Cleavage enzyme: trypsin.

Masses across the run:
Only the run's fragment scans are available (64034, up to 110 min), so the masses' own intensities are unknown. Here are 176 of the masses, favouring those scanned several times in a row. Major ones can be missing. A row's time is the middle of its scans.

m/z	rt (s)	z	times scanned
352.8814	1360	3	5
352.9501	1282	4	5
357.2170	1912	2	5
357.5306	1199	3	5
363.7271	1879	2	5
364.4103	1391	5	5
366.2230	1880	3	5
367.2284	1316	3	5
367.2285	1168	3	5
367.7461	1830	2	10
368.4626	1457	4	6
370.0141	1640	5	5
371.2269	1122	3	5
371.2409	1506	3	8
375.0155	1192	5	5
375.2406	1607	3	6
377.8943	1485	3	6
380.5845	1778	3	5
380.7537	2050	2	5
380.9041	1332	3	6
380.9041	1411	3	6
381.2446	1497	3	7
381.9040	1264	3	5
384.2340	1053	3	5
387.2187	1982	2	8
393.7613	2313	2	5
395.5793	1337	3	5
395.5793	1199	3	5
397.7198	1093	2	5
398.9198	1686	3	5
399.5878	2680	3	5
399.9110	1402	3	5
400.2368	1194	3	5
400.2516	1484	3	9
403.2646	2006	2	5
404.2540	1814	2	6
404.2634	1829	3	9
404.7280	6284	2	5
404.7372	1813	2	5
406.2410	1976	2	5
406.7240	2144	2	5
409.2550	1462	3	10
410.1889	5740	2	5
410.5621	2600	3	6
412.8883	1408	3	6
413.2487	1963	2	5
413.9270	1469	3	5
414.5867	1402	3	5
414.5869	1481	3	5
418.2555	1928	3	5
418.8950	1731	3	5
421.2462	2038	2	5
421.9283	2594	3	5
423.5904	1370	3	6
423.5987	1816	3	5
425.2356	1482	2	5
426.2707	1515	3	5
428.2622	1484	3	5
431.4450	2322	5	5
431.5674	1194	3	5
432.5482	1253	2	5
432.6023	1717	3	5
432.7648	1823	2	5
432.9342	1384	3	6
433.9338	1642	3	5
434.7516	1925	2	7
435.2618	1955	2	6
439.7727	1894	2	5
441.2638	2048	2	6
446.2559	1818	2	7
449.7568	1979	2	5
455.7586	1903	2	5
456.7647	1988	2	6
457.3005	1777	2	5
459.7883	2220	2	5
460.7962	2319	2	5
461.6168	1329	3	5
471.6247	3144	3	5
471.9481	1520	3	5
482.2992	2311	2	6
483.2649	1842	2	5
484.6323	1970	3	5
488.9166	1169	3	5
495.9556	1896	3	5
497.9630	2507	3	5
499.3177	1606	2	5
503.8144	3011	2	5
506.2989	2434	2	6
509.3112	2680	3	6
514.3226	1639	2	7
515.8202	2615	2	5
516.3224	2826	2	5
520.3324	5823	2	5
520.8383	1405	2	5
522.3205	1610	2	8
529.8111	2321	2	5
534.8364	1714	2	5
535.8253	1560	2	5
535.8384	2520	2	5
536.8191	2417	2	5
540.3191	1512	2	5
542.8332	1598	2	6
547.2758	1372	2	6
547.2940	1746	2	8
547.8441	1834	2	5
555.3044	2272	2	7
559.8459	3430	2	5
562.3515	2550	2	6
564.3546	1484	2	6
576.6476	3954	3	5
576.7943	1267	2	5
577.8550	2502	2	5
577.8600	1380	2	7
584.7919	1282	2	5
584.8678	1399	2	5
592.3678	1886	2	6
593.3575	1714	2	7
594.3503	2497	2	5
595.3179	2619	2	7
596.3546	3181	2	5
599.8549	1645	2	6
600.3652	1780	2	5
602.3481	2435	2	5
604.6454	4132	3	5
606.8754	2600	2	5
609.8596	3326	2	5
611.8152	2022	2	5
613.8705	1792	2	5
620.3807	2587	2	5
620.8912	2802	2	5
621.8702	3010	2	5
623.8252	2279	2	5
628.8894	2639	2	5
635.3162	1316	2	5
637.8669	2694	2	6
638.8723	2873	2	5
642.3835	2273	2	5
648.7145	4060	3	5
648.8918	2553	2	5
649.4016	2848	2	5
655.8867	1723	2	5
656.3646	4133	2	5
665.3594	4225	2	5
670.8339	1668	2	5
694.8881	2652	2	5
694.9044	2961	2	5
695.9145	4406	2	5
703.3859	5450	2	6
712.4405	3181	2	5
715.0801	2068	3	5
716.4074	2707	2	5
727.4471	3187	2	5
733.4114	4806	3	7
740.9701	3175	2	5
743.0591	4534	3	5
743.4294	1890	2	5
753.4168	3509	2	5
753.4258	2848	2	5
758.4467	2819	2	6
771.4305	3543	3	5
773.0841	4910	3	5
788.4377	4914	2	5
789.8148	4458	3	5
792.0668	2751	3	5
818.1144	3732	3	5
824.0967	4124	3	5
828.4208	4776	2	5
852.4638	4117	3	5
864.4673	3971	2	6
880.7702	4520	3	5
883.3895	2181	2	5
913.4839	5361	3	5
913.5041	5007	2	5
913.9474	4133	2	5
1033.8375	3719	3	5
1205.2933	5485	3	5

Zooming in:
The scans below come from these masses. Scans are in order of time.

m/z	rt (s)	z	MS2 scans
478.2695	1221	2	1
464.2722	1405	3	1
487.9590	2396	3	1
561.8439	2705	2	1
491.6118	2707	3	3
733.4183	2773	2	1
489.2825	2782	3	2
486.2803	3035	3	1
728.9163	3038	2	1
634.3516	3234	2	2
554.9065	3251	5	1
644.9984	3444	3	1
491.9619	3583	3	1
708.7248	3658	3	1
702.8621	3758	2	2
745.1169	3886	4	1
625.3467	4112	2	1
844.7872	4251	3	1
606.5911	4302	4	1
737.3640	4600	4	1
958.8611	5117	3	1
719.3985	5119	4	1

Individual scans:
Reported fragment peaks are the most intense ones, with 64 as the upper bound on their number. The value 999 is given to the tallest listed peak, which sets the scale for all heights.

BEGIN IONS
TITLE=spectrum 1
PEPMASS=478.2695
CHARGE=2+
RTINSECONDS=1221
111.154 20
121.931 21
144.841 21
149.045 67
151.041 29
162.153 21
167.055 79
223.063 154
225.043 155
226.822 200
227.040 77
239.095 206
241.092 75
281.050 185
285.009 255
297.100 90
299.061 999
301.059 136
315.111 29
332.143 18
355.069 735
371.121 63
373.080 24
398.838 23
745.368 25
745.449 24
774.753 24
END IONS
Best match: no confident match

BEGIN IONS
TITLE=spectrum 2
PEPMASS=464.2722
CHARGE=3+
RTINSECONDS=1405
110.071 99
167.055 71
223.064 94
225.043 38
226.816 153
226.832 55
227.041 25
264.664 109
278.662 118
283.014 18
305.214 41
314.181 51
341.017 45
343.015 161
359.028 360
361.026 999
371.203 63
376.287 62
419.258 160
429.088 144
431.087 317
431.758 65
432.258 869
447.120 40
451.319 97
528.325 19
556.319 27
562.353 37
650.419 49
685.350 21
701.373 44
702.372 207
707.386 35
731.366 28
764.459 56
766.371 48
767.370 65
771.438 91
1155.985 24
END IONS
Best match: [+304.2071]-NHANAQK[+304.2071]
Estimated confidence: 0.98
Annotation: b1+ = 419.258, b2++ = 278.662, Imm-H = 110.071, y1+ = 451.319, b4++ = 371.203, y4+ = 764.459, b3++ = 314.181, y3+ = 650.419, whole tag = 305.214, y2-NH3+ = 562.353, b2+ = 556.319, a2+ = 528.325

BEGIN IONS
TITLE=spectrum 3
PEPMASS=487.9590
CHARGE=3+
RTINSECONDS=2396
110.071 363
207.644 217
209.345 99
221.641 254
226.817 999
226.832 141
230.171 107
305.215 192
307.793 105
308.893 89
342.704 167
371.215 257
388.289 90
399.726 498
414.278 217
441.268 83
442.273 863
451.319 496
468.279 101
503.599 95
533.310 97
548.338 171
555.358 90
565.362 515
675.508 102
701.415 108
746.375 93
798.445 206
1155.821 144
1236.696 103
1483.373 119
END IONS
Best match: [+304.2071]-HLEGGVNK[+304.2071]
Estimated confidence: 0.99
Annotation: b1+ = 442.273, y2+ = 565.362, b5++ = 399.726, y1+ = 451.319, Imm-H = 110.071, b4++ = 371.215, b1++ = 221.641, a1+ = 414.278, b5+ = 798.445, whole tag = 305.215, y2-NH3+ = 548.338, b3++ = 342.704, b2+ = 555.358

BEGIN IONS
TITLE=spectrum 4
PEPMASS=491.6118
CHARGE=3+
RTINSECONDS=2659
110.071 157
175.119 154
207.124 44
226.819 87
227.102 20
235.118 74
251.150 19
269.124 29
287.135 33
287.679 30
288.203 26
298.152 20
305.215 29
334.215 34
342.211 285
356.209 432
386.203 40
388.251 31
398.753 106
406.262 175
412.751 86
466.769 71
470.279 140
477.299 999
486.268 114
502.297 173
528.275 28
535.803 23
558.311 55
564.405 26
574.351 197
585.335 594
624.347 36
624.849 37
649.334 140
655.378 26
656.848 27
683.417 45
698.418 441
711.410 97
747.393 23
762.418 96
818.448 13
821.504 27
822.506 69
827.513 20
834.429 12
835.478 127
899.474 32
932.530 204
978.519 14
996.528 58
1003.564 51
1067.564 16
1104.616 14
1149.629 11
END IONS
Best match: [+304.2071]-TAPHIM[+15.9949]VVER
Estimated confidence: 0.99
Annotation: b2+ = 477.299, b8++ = 585.335, y6-CH4SO+ = 698.418, b4++ = 356.209, y8-CH4SO+ = 932.530, b3+ = 574.351, b1+ = 406.262, y4+ = 502.297, Imm-H = 110.071, y1+ = 175.119, precursor-CH4SO+++ = 470.279, y5+ = 649.334, y7-CH4SO+ = 835.478, b6++ = 486.268, b4+ = 711.410, y6+ = 762.418, b5++ = 412.751, int(PH) = 235.118, y8+ = 996.528, y9-CH4SO+ = 1003.564, a4+ = 683.417, int(PH-CO) = 207.124, y3-NH3+ = 386.203, y2-NH3+ = 287.135, y7+ = 899.474, whole tag = 305.215, b7++ = 535.803, int(HI) = 251.150, y9+ = 1067.564, y8-H2O+ = 978.519

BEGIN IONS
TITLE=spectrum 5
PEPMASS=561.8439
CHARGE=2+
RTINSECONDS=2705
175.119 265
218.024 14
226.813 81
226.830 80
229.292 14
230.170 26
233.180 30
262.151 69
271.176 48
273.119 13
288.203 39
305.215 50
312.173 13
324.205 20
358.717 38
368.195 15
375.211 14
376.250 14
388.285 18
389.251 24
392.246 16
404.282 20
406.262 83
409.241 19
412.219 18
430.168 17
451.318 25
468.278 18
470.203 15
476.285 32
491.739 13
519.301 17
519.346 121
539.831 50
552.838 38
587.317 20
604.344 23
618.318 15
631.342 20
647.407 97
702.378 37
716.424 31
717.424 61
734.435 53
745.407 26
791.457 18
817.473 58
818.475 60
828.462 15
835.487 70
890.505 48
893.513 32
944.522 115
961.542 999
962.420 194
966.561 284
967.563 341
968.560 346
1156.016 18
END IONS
Best match: [+304.2071]-TIQSTLR
Estimated confidence: 0.99
Annotation: y1+ = 175.119, b2+ = 519.346, b3+ = 647.407, b1+ = 406.262, b5+ = 835.487, y6+ = 717.424, b5-H2O+ iso1 = 818.475, b5-H2O+ = 817.473, b4+ = 734.435, whole tag = 305.215, y2-NH3+ = 271.176, y2+ = 288.203, precursor-H2O++ = 552.838, y4+ = 476.285, b4-H2O+ = 716.424, y3+ = 389.251, y5+ = 604.344, y5-NH3+ = 587.317

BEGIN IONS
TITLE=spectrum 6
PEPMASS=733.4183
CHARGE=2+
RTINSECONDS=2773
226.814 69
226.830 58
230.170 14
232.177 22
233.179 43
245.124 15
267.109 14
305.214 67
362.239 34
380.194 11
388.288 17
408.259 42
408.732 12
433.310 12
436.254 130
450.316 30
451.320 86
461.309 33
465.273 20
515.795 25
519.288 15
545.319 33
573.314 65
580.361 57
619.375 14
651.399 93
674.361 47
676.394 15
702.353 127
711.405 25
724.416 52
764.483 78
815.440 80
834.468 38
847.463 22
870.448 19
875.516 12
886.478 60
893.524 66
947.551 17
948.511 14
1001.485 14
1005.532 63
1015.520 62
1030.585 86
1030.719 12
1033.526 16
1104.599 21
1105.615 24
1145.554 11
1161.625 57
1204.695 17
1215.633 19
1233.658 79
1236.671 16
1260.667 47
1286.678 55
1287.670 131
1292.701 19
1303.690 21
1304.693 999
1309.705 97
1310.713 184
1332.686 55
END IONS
Best match: [+304.2071]-MHELAEK[+304.2071]
Estimated confidence: 0.99
Annotation: b1+ = 436.254, b3+ = 702.353, y3+ = 651.399, y6+ = 1030.585, y1+ = 451.320, b4+ = 815.440, y4+ = 764.483, whole tag = 305.214, y5+ = 893.524, b2+ = 573.314, b6+ = 1015.520, b5+ = 886.478, y2+ = 580.361, precursor-H2O++ = 724.416, a3+ = 674.361, a1+ = 408.259, a2+ = 545.319, y6++ = 515.795, y5-H2O+ = 875.516, y1-H2O+ = 433.310, int(HEL) = 380.194

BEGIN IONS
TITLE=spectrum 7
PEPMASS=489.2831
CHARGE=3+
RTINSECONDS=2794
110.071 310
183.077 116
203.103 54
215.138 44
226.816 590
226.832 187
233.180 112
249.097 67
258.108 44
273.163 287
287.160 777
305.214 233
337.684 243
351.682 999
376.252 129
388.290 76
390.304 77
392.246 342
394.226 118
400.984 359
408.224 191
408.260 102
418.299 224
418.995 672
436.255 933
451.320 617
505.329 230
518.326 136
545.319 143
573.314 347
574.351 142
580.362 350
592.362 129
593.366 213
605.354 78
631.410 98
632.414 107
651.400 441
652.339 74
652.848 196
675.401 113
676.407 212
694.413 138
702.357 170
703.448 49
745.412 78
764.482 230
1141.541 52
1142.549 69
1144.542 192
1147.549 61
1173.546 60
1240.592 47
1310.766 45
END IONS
Same neutral mass as scan 6, in a different charge state and at about the same time. The peaks in common include scan 6's b1+, b2+, b3+, y1+, y2+, y3+ and y4+.
Best match: [+304.2071]-MHELAEK[+304.2071]
Estimated confidence: 0.99
Annotation: b3++ = 351.682, b1+ = 436.255, b2++ = 287.160, y1+ = 451.320, y3+ = 651.400, y2+ = 580.362, b2+ = 573.314, Imm-H = 110.071, whole tag = 305.214, y4+ = 764.482, b4++ = 408.224, b3+ = 702.357, a2+ = 545.319, a1+ = 408.260

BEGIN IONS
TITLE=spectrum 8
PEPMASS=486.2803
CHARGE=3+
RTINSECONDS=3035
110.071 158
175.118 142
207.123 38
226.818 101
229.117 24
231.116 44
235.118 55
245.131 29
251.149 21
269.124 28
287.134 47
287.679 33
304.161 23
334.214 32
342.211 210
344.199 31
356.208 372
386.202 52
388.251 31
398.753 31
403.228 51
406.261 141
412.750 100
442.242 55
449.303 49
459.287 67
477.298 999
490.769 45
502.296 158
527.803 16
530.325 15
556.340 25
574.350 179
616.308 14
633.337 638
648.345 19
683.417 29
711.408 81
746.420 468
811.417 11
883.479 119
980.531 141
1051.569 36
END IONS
Against scan 4, the neutral mass is about 15.99 Da lighter. Recurring here: that scan's b1+, b2+, b3+, b4+, b4++, b5++, y1+ and y4+. Moved by the same mass, divided by the ion's charge: that scan's b7++ to 527.803, y5+ to 633.337, y6+ to 746.420, y7+ to 883.479, y8+ to 980.531.
Best match: [+304.2071]-TAPHIMVVER
Estimated confidence: 0.99
Annotation: b2+ = 477.298, y5+ = 633.337, y6+ = 746.420, b4++ = 356.208, b3+ = 574.350, Imm-H = 110.071, y4+ = 502.296, y1+ = 175.118, b1+ = 406.261, y8+ = 980.531, y7+ = 883.479, b5++ = 412.750, b4+ = 711.408, b2-H2O+ = 459.287, int(PH) = 235.118, y7++ = 442.242, y3-NH3+ = 386.202, y3+ = 403.228, a2+ = 449.303, y2-NH3+ = 287.134, y8++ = 490.769, int(MV) = 231.116, int(PH-CO) = 207.123, y9+ = 1051.569, int(IMV) = 344.199, int(IM) = 245.131, a4+ = 683.417, b3-H2O+ = 556.340, int(VE) = 229.117, y2+ = 304.161, int(HI) = 251.149, b7++ = 527.803, y5-NH3+ = 616.308

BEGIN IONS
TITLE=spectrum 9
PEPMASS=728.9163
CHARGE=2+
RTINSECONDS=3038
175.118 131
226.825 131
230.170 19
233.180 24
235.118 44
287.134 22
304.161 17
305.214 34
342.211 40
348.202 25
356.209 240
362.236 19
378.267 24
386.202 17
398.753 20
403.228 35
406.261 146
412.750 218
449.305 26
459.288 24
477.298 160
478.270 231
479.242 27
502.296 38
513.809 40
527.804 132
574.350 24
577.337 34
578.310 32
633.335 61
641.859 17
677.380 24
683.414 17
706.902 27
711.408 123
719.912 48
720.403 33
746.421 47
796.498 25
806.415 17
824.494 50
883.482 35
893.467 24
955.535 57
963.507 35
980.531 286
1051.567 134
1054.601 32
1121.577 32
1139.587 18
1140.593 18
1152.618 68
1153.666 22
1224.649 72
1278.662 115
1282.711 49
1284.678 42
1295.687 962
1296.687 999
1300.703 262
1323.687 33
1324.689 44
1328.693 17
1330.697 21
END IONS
Same neutral mass as scan 8, in a different charge state and at about the same time. Recurring here: that scan's y2+, y3+, y4+, y5+, y6+, y7+, y8+ and y9+.
Best match: [+304.2071]-TAPHIMVVER
Estimated confidence: 0.99
Annotation: y8+ = 980.531, b6++ = 478.270, b5++ = 412.750, b2+ = 477.298, b1+ = 406.261, y9+ = 1051.567, b7++ = 527.804, y1+ = 175.118, b4+ = 711.408, y5+ = 633.335, b6+ = 955.535, b5+ = 824.494, b9+ = 1282.711, precursor-H2O++ = 719.912, y6+ = 746.421, y4+ = 502.296, y8-NH3+ = 963.507, y3+ = 403.228, y7+ = 883.482, whole tag = 305.214, b8++ = 577.337, precursor-NH3++ = 720.403, b7+ = 1054.601, int(PHIMV) = 578.310, int(PHIM) = 479.242, a2+ = 449.305, int(PHI) = 348.202, a5+ = 796.498, a1+ = 378.267, b2-H2O+ = 459.288, int(PHIMVV) = 677.380, b3+ = 574.350, y2-NH3+ = 287.134, b8+ = 1153.666, a4+ = 683.414, y2+ = 304.161, y3-NH3+ = 386.202, b9++ = 641.859

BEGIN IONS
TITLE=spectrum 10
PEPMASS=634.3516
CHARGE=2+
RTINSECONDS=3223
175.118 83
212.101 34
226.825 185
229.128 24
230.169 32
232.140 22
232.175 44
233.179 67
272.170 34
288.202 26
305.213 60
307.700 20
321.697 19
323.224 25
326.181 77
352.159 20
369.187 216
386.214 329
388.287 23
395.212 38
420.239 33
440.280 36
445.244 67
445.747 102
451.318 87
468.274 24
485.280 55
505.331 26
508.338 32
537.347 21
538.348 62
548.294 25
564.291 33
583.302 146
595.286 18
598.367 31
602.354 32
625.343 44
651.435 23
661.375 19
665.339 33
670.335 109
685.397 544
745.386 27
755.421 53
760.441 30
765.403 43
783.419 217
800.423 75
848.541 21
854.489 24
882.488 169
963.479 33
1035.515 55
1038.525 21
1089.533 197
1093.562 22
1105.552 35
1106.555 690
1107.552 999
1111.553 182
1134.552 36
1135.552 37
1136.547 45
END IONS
Best match: [+304.2071]-YDSIVPGGR
Estimated confidence: 0.99
Annotation: y7+ = 685.397, y4+ = 386.214, b4+ = 783.419, y4-NH3+ = 369.187, b5+ = 882.488, b2+ = 583.302, b3+ = 670.335, y1+ = 175.118, y8+ = 800.423, whole tag = 305.213, y5+ = 485.280, a4+ = 755.421, precursor-H2O++ = 625.343, b4-H2O+ = 765.403, a1+ = 440.280, int(PGG) = 212.101, y6+ = 598.367, b1+ = 468.274, a5+ = 854.489, y2+ = 232.140

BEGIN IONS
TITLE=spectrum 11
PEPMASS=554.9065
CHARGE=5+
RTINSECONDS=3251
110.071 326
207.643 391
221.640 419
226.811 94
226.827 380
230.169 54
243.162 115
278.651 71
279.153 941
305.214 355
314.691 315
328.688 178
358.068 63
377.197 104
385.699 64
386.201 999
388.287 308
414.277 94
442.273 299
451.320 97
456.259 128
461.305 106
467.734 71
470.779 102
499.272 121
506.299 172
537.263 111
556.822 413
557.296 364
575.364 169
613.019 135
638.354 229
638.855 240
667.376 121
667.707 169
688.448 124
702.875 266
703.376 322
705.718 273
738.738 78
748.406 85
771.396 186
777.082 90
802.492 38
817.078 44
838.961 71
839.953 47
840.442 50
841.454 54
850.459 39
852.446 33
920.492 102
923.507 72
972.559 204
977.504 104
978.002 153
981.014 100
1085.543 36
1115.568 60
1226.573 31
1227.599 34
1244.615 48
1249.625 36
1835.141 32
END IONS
Best match: [+304.2071]-HDVDYK[+304.2071]EYTAGEFK[+304.2071]R
Estimated confidence: 0.99
Annotation: b4++ = 386.201, b2++ = 279.153, b1++ = 221.640, y7++ = 556.822, b2+ = 557.296, whole tag = 305.214, Imm-H = 110.071, y9++ iso1 = 703.376, b1+ = 442.273, y12+++ = 705.718, y9++ = 702.875, y8++ iso1 = 638.855, y8++ = 638.354, b4+ = 771.396, b3++ = 328.688, y6++ = 506.299, y11+++ iso1 = 667.707, y10+++ = 613.019, b6+++ = 456.259, y11+++ = 667.376, b7+++ = 499.272, b4-H2O++ = 377.197, y5++ = 470.779, a1+ = 414.277, y14+++ = 777.082, b7++ = 748.406, y13+++ = 738.738, b5++ = 467.734, int(DYK[+304.2071]E) = 840.442

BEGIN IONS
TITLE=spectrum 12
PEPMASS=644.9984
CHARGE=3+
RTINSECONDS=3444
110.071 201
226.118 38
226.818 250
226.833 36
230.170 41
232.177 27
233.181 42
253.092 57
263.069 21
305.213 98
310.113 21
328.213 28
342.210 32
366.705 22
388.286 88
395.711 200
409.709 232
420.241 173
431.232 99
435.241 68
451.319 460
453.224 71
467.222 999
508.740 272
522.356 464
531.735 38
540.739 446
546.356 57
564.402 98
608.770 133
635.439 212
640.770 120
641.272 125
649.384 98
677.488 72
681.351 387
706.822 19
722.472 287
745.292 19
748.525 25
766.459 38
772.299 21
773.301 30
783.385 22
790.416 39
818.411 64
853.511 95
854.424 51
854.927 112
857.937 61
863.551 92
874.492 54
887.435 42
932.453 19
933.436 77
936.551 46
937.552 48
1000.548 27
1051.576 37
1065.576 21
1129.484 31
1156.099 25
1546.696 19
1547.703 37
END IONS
Best match: [+304.2071]-DFGGHDM[+15.9949]MSLAK[+304.2071]
Estimated confidence: 0.99
Annotation: b6++ = 467.222, y2+ = 522.356, y1+ = 451.319, b7++ = 540.739, b4+ = 681.351, y4+ = 722.472, b5++ = 409.709, y3+ = 635.439, Imm-H = 110.071, b1+ = 420.241, b9-H2O++ iso1 = 641.272, b9-H2O++ = 640.770, whole tag = 305.213, y5+ = 853.511, b6+ = 933.436, b5+ = 818.411, int(HD) = 253.092, y6-CH4SO+ iso1 = 937.552, y6-CH4SO+ = 936.551, a5+ = 790.416, b7-H2O++ = 531.735, y7-CH4SO+ = 1051.576, y6+ = 1000.548, int(DM[+15.9949]) = 263.069, int(GHD) = 310.113

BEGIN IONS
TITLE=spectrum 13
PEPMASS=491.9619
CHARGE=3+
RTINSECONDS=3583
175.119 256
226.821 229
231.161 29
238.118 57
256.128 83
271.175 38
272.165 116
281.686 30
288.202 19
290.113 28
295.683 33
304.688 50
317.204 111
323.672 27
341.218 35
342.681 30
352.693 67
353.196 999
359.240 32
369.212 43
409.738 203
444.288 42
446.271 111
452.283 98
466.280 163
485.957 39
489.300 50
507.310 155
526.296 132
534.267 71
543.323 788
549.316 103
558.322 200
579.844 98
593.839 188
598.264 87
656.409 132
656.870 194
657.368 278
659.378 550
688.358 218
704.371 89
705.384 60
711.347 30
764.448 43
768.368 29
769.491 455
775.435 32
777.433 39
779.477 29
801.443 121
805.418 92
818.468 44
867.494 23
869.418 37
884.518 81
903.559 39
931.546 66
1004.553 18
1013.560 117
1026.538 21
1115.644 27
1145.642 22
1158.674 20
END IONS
Best match: [+304.2071]-REDLIPSALR
Estimated confidence: 0.99
Annotation: b3++ = 353.196, y5+ = 543.323, y7+ = 769.491, y1+ = 175.119, b3-NH3+ = 688.358, b4++ = 409.738, b7++ = 558.322, b8++ = 593.839, b5++ = 466.280, y6+ = 656.409, y5-NH3+ = 526.296, b4-NH3+ = 801.443, y9+ = 1013.560, y5++ = 272.165, y4+ = 446.271, b7-H2O++ = 549.316, int(PSA) = 256.128, y8+ = 884.518, b5+ = 931.546, b3+ = 705.384, int(PSA-H2O) = 238.118, b4+ = 818.468, int(IPSA) = 369.212, precursor-H2O+++ = 485.957, a5+ = 903.559, y2-NH3+ = 271.175, b2++ = 295.683, y3+ = 359.240, b1++ = 231.161, b7+ = 1115.644, y8-NH3+ = 867.494, y2+ = 288.202

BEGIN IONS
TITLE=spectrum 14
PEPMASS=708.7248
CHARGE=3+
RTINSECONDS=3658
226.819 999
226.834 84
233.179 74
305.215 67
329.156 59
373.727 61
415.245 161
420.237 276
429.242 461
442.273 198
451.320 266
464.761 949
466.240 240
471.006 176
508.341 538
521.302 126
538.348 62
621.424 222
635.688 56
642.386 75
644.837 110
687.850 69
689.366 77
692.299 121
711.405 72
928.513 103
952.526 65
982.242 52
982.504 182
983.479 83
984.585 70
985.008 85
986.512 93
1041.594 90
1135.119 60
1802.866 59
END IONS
Best match: [+304.2071]-HISSQALMDSEIGK[+304.2071]
Estimated confidence: 0.99
Annotation: b6++ = 464.761, y2+ = 508.341, b5++ = 429.242, b5-H2O++ = 420.237, y1+ = 451.320, y3+ = 621.424, b1+ = 442.273, b7++ = 521.302, b6+ = 928.513, b7+ = 1041.594, y10-H2O++ = 689.366, b3+ = 642.386, b4-H2O+ = 711.405, b10++ = 687.850, whole tag = 305.215, y6+ = 952.526

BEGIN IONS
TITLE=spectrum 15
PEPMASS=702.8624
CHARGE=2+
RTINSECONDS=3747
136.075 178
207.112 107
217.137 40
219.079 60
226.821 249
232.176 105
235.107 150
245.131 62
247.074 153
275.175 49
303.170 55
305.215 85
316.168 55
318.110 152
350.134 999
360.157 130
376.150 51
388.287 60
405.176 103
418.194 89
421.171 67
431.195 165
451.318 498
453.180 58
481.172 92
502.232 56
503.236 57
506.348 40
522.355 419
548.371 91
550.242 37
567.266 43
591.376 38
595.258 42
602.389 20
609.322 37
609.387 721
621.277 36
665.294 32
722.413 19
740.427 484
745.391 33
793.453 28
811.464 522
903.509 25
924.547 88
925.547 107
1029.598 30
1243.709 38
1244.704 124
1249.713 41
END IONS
Best match: YADMLAMSAK[+304.2071]
Estimated confidence: 0.99
Annotation: b3+ = 350.134, y3+ = 609.387, y5+ = 811.464, y1+ = 451.318, y4+ = 740.427, y2+ = 522.355, Imm-Y = 136.075, int(ADML) = 431.195, int(DM) = 247.074, int(ADM) = 318.110, b2+ = 235.107, int(DML) = 360.157, a2+ = 207.112, b4+ = 481.172, y6+ = 924.547, whole tag = 305.215, int(ML) = 245.131, int(MS) = 219.079, a4+ = 453.180, int(MLA) = 316.168, int(ML-CO) = 217.137, y3-H2O+ = 591.376, b6+ = 665.294, y5-H2O+ = 793.453, y4-H2O+ = 722.413

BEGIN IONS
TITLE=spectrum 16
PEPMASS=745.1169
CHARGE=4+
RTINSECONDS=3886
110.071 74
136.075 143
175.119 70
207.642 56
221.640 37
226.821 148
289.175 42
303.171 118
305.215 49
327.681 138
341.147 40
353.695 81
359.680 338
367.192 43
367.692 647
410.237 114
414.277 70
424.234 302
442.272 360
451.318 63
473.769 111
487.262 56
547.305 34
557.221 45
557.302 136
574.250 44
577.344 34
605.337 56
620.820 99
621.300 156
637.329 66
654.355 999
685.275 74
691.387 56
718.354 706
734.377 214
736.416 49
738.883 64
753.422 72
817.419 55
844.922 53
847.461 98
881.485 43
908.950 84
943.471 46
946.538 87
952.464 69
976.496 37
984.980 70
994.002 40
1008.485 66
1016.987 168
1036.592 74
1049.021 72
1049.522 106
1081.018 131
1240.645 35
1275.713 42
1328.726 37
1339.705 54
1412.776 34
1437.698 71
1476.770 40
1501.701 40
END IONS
Best match: [+304.2071]-HYEIVFM[+15.9949]VHPDQSEQVPGM[+15.9949]IER
Estimated confidence: 0.99
Annotation: y6-CH4SO+ = 654.355, y6+ = 718.354, b3++ = 367.692, b1+ = 442.272, y6++ = 359.680, b4++ = 424.234, b3+ = 734.377, b14++ = 1016.987, y5+ = 621.300, Imm-Y = 136.075, y6-CH4SO++ = 327.681, y5-CH4SO+ = 557.302, b15++ = 1081.018, b2++ = 303.171, b5++ = 473.769, b7++ = 620.820, b4+ = 847.461, b5+ = 946.538, b12++ = 908.950, int(PDQSEQ) = 685.275, Imm-H = 110.071, y7-CH4SO+ = 753.422, y13-CH4SO+ = 1437.698, a1+ = 414.277, y1+ = 175.119, b13++ = 952.464, b14-NH3++ = 1008.485, b9++ = 738.883, b2+ = 605.337, y7+ = 817.419, b8+ = 1339.705, b11++ = 844.922, whole tag = 305.215, b13-H2O++ = 943.471, int(PDQSE) = 557.221, y8-CH4SO+ = 881.485, int(PDQ) = 341.147, b9+ = 1476.770, y13+ = 1501.701, b1++ = 221.640, b7+ = 1240.645, b6++ = 547.305, a2+ = 577.344

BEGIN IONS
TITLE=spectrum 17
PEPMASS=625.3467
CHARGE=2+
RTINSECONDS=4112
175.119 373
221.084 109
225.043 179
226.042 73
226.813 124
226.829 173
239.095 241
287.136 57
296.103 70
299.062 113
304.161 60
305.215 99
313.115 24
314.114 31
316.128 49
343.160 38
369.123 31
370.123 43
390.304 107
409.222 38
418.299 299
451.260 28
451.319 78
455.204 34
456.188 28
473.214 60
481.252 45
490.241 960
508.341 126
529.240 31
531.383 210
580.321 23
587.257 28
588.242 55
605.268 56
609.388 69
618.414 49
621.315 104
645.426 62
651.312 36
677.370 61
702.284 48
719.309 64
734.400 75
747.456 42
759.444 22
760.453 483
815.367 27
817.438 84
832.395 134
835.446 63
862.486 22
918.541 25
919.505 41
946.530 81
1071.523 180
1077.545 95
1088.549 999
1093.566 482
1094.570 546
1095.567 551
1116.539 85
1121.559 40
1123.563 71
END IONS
Best match: [+304.2071]-ILNDWER
Estimated confidence: 0.99
Annotation: y3+ = 490.241, b4+ = 760.453, y1+ = 175.119, b1+ = 418.299, b2+ = 531.383, y6+ = 832.395, a1+ = 390.304, whole tag = 305.215, b5+ = 946.530, y5+ = 719.309, b3+ = 645.426, y2+ = 304.161, y3-NH3+ = 473.214, y2-NH3+ = 287.136, y4+ = 605.268, y4-NH3+ = 588.242, y5-NH3+ = 702.284, int(LND) = 343.160, int(LNDW) = 529.240, y4-H2O+ = 587.257, y6-NH3+ = 815.367, a5+ = 918.541

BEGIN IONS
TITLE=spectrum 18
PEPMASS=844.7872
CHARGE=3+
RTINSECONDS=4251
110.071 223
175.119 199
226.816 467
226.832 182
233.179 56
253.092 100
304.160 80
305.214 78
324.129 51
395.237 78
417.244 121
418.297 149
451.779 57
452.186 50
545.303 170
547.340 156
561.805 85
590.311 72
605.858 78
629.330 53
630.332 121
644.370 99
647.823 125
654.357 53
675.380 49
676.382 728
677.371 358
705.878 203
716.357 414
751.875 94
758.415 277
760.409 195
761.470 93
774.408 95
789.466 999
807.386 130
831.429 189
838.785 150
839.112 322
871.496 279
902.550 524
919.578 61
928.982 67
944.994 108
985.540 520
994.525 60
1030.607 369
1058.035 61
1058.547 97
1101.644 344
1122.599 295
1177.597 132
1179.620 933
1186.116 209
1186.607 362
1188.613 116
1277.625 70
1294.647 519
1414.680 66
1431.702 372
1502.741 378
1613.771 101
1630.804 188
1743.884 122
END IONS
Best match: [+304.2071]-LEEIIQAHDGHNLNVQLER
Estimated confidence: 0.99
Annotation: b4+ = 789.466, y10+ = 1179.620, b3+ = 676.382, b5+ = 902.550, y8+ = 985.540, y11+ = 1294.647, y12++ = 716.357, y13+ = 1502.741, y12+ = 1431.702, b6+ = 1030.607, b9++ = 677.371, b7+ = 1101.644, precursor-NH3+++ = 839.112, y9+ = 1122.599, y7+ = 871.496, y6+ = 758.415, Imm-H = 110.071, b10++ = 705.878, y1+ = 175.119, b12++ = 831.429, y14+ = 1630.804, y4+ = 545.303, b2+ = 547.340, precursor-H2O+++ = 838.785, b1+ = 418.297, y14-NH3++ = 807.386, y11++ = 647.823, y15+ = 1743.884, y3+ = 417.244, b14++ = 944.994, y14-NH3+ = 1613.771, int(HD) = 253.092, y5+ = 644.370, b16++ = 1058.547, b11++ = 774.408, y13++ = 751.875, a4+ = 761.470, y9++ = 561.805, y2+ = 304.160, whole tag = 305.214, y10++ = 590.311, y11-NH3+ = 1277.625, y16++ = 928.982, y12-NH3+ = 1414.680, y18++ = 1058.035, b15++ = 994.525, int(AHD) = 324.129, int(QAHD) = 452.186

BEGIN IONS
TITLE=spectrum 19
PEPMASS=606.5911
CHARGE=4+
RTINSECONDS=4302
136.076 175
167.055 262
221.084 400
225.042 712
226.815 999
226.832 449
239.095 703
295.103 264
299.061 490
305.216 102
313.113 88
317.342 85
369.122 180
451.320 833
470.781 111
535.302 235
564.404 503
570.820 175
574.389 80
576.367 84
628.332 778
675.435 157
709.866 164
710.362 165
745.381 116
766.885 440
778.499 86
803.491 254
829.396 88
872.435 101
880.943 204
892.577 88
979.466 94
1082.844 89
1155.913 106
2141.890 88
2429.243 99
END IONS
Best match: [+304.2071]-SLAVQHEADYNLDVLK[+304.2071]
Estimated confidence: 0.99
Annotation: y1+ = 451.320, b9++ = 628.332, y2+ = 564.404, b11++ = 766.885, b5+ = 803.491, b7++ = 535.302, b13++ = 880.943, b8++ = 570.820, Imm-Y = 136.076, b10++ iso1 = 710.362, b10++ = 709.866, b4+ = 675.435, b6++ = 470.781, whole tag = 305.216, b13-NH3++ = 872.435, y4+ = 778.499, b3+ = 576.367

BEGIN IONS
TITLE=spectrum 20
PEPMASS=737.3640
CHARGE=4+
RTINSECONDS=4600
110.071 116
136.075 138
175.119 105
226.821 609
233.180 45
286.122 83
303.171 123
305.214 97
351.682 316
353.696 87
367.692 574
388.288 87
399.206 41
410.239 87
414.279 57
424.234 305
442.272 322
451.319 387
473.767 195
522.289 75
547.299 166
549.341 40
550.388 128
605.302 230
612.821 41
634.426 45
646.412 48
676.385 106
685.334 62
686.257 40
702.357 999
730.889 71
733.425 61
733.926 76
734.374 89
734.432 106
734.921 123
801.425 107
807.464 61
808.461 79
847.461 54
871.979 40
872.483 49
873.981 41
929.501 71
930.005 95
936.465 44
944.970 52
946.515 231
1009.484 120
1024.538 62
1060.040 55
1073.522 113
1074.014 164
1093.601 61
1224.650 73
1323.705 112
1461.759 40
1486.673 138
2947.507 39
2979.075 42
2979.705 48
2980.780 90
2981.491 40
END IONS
Against scan 16, the neutral mass is about 31.01 Da lighter. Shared peaks include that scan's b2++, b3+, b3++, b4+, b4++, b5++, b6++ and y1+.
Best match: [+304.2071]-HYEIVFMVHPDQ[+0.9840]SEQVPGMIER
Estimated confidence: 0.90
Annotation: y6+ = 702.357, b3++ = 367.692, b1+ = 442.272, y6++ = 351.682, b4++ = 424.234, b5+ = 946.515, y5+ = 605.302, b5++ = 473.767, b6++ = 547.299, b15++ iso1 = 1074.014, y13+ = 1486.673, Imm-Y = 136.075, b2++ = 303.171, b14++ = 1009.484, Imm-H = 110.071, b15++ = 1073.522, b8+ = 1323.705, y7+ = 801.425, y1+ = 175.119, whole tag = 305.214, b3+ = 734.374, int(PGM) = 286.122, b7+ = 1224.650, b9++ = 730.889, y6-NH3+ = 685.334, b6+ = 1093.601, a1+ = 414.279, b4+ = 847.461, b13++ = 944.970, int(PGMI) = 399.206, b7++ = 612.821, int(PDQ[+0.9840]SEQ) = 686.257

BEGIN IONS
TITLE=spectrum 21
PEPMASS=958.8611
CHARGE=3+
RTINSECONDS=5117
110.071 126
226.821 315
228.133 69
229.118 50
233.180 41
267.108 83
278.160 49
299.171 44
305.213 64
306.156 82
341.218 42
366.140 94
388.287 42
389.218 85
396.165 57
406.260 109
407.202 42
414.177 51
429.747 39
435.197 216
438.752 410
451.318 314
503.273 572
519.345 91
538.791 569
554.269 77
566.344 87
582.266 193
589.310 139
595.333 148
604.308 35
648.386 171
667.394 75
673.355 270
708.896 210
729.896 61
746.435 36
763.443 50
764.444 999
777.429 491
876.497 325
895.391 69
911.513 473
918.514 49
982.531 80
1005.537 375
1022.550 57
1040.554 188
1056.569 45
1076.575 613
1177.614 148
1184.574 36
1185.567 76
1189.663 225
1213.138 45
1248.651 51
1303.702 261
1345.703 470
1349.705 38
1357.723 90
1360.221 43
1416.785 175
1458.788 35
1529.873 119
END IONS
Best match: [+304.2071]-TLEEVEAINLLPAHEFPTDK[+304.2071]
Estimated confidence: 0.99
Annotation: y4+ = 764.444, b7+ = 1076.575, b4+ = 777.429, y5+ = 911.513, y9+ = 1345.703, b6+ = 1005.537, b5+ = 876.497, y1+ = 451.318, y9++ = 673.355, b9+ = 1303.702, b8+ = 1189.663, int(PAHE) = 435.197, int(PAHEF) = 582.266, y6+ = 1040.554, b10+ = 1416.785, b3+ = 648.386, y7+ = 1177.614, y7++ = 589.310, Imm-H = 110.071, b11+ = 1529.873, b1+ = 406.260, b2+ = 519.345, y2+ = 566.344, int(HE) = 267.108, int(PAH) = 306.156, b15++ = 982.531, y3+ = 667.394, int(IN) = 228.133, whole tag = 305.213, y10++ = 729.896, int(HEF-H2O) = 396.165, y6-H2O+ = 1022.550, y8+ = 1248.651, int(HEF) = 414.177, int(EV) = 229.118, int(AIN) = 299.171, int(INL) = 341.218, y4-H2O+ = 746.435, y10+ = 1458.788

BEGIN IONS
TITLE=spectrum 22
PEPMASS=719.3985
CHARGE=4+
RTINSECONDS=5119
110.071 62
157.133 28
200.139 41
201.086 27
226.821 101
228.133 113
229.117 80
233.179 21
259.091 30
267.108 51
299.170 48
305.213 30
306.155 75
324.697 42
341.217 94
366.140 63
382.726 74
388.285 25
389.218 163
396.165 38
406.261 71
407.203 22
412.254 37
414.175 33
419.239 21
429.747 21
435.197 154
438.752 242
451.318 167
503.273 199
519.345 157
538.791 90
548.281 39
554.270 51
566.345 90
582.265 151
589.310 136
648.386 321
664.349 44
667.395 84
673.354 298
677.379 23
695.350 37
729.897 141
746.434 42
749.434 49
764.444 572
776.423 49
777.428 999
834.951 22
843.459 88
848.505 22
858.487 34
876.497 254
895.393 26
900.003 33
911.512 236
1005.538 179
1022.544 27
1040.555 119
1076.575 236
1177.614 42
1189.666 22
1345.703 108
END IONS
The same neutral mass as scan 21, in a different charge state and at about the same time. The peaks in common include that scan's y4+, y5+, y6+, y7+, y7++, y9+, y9++ and y10++.
Best match: [+304.2071]-TLEEVEAINLLPAHEFPTDK[+304.2071]
Estimated confidence: 0.99
Annotation: b4+ = 777.428, y4+ = 764.444, b3+ = 648.386, y9++ = 673.354, b5+ = 876.497, b7+ = 1076.575, y5+ = 911.512, b6+ = 1005.538, y1+ = 451.318, b2+ = 519.345, int(PAHE) = 435.197, int(PAHEF) = 582.265, y10++ = 729.897, y7++ = 589.310, y6+ = 1040.555, int(IN) = 228.133, y9+ = 1345.703, int(INL) = 341.217, y2+ = 566.345, y12++ = 843.459, y3+ = 667.395, int(EV) = 229.117, int(PAH) = 306.155, y4++ = 382.726, b1+ = 406.261, Imm-H = 110.071, int(HE) = 267.108, a4+ = 749.434, int(AIN) = 299.170, y9-H2O++ = 664.349, y4-H2O+ = 746.434, y7+ = 1177.614, int(IN-CO) = 200.139, int(HEF-H2O) = 396.165, int(AINL) = 412.254, b5-H2O+ = 858.487, y13++ = 900.003, int(HEF) = 414.175, int(EE) = 259.091, whole tag = 305.213, y6-H2O+ = 1022.544, int(EA) = 201.086, a5+ = 848.505, y12-NH3++ = 834.951, b8+ = 1189.666, int(LPAH) = 419.239

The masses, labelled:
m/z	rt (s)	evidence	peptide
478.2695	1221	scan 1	not assigned
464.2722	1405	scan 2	[+304.2071]-NHANAQK[+304.2071]
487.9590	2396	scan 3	[+304.2071]-HLEGGVNK[+304.2071]
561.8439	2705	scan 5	[+304.2071]-TIQSTLR
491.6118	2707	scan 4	[+304.2071]-TAPHIM[+15.9949]VVER
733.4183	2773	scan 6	[+304.2071]-MHELAEK[+304.2071]
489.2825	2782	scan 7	[+304.2071]-MHELAEK[+304.2071]
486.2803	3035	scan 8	[+304.2071]-TAPHIMVVER
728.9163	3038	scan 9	[+304.2071]-TAPHIMVVER
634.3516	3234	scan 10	[+304.2071]-YDSIVPGGR
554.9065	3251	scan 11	[+304.2071]-HDVDYK[+304.2071]EYTAGEFK[+304.2071]R
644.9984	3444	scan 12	[+304.2071]-DFGGHDM[+15.9949]MSLAK[+304.2071]
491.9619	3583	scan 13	[+304.2071]-REDLIPSALR
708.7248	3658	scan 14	[+304.2071]-HISSQALMDSEIGK[+304.2071]
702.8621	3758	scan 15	YADMLAMSAK[+304.2071]
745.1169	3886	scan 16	[+304.2071]-HYEIVFM[+15.9949]VHPDQSEQVPGM[+15.9949]IER
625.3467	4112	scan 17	[+304.2071]-ILNDWER
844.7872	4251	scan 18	[+304.2071]-LEEIIQAHDGHNLNVQLER
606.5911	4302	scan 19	[+304.2071]-SLAVQHEADYNLDVLK[+304.2071]
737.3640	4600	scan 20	[+304.2071]-HYEIVFMVHPDQ[+0.9840]SEQVPGMIER
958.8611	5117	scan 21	[+304.2071]-TLEEVEAINLLPAHEFPTDK[+304.2071]
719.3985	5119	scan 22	[+304.2071]-TLEEVEAINLLPAHEFPTDK[+304.2071]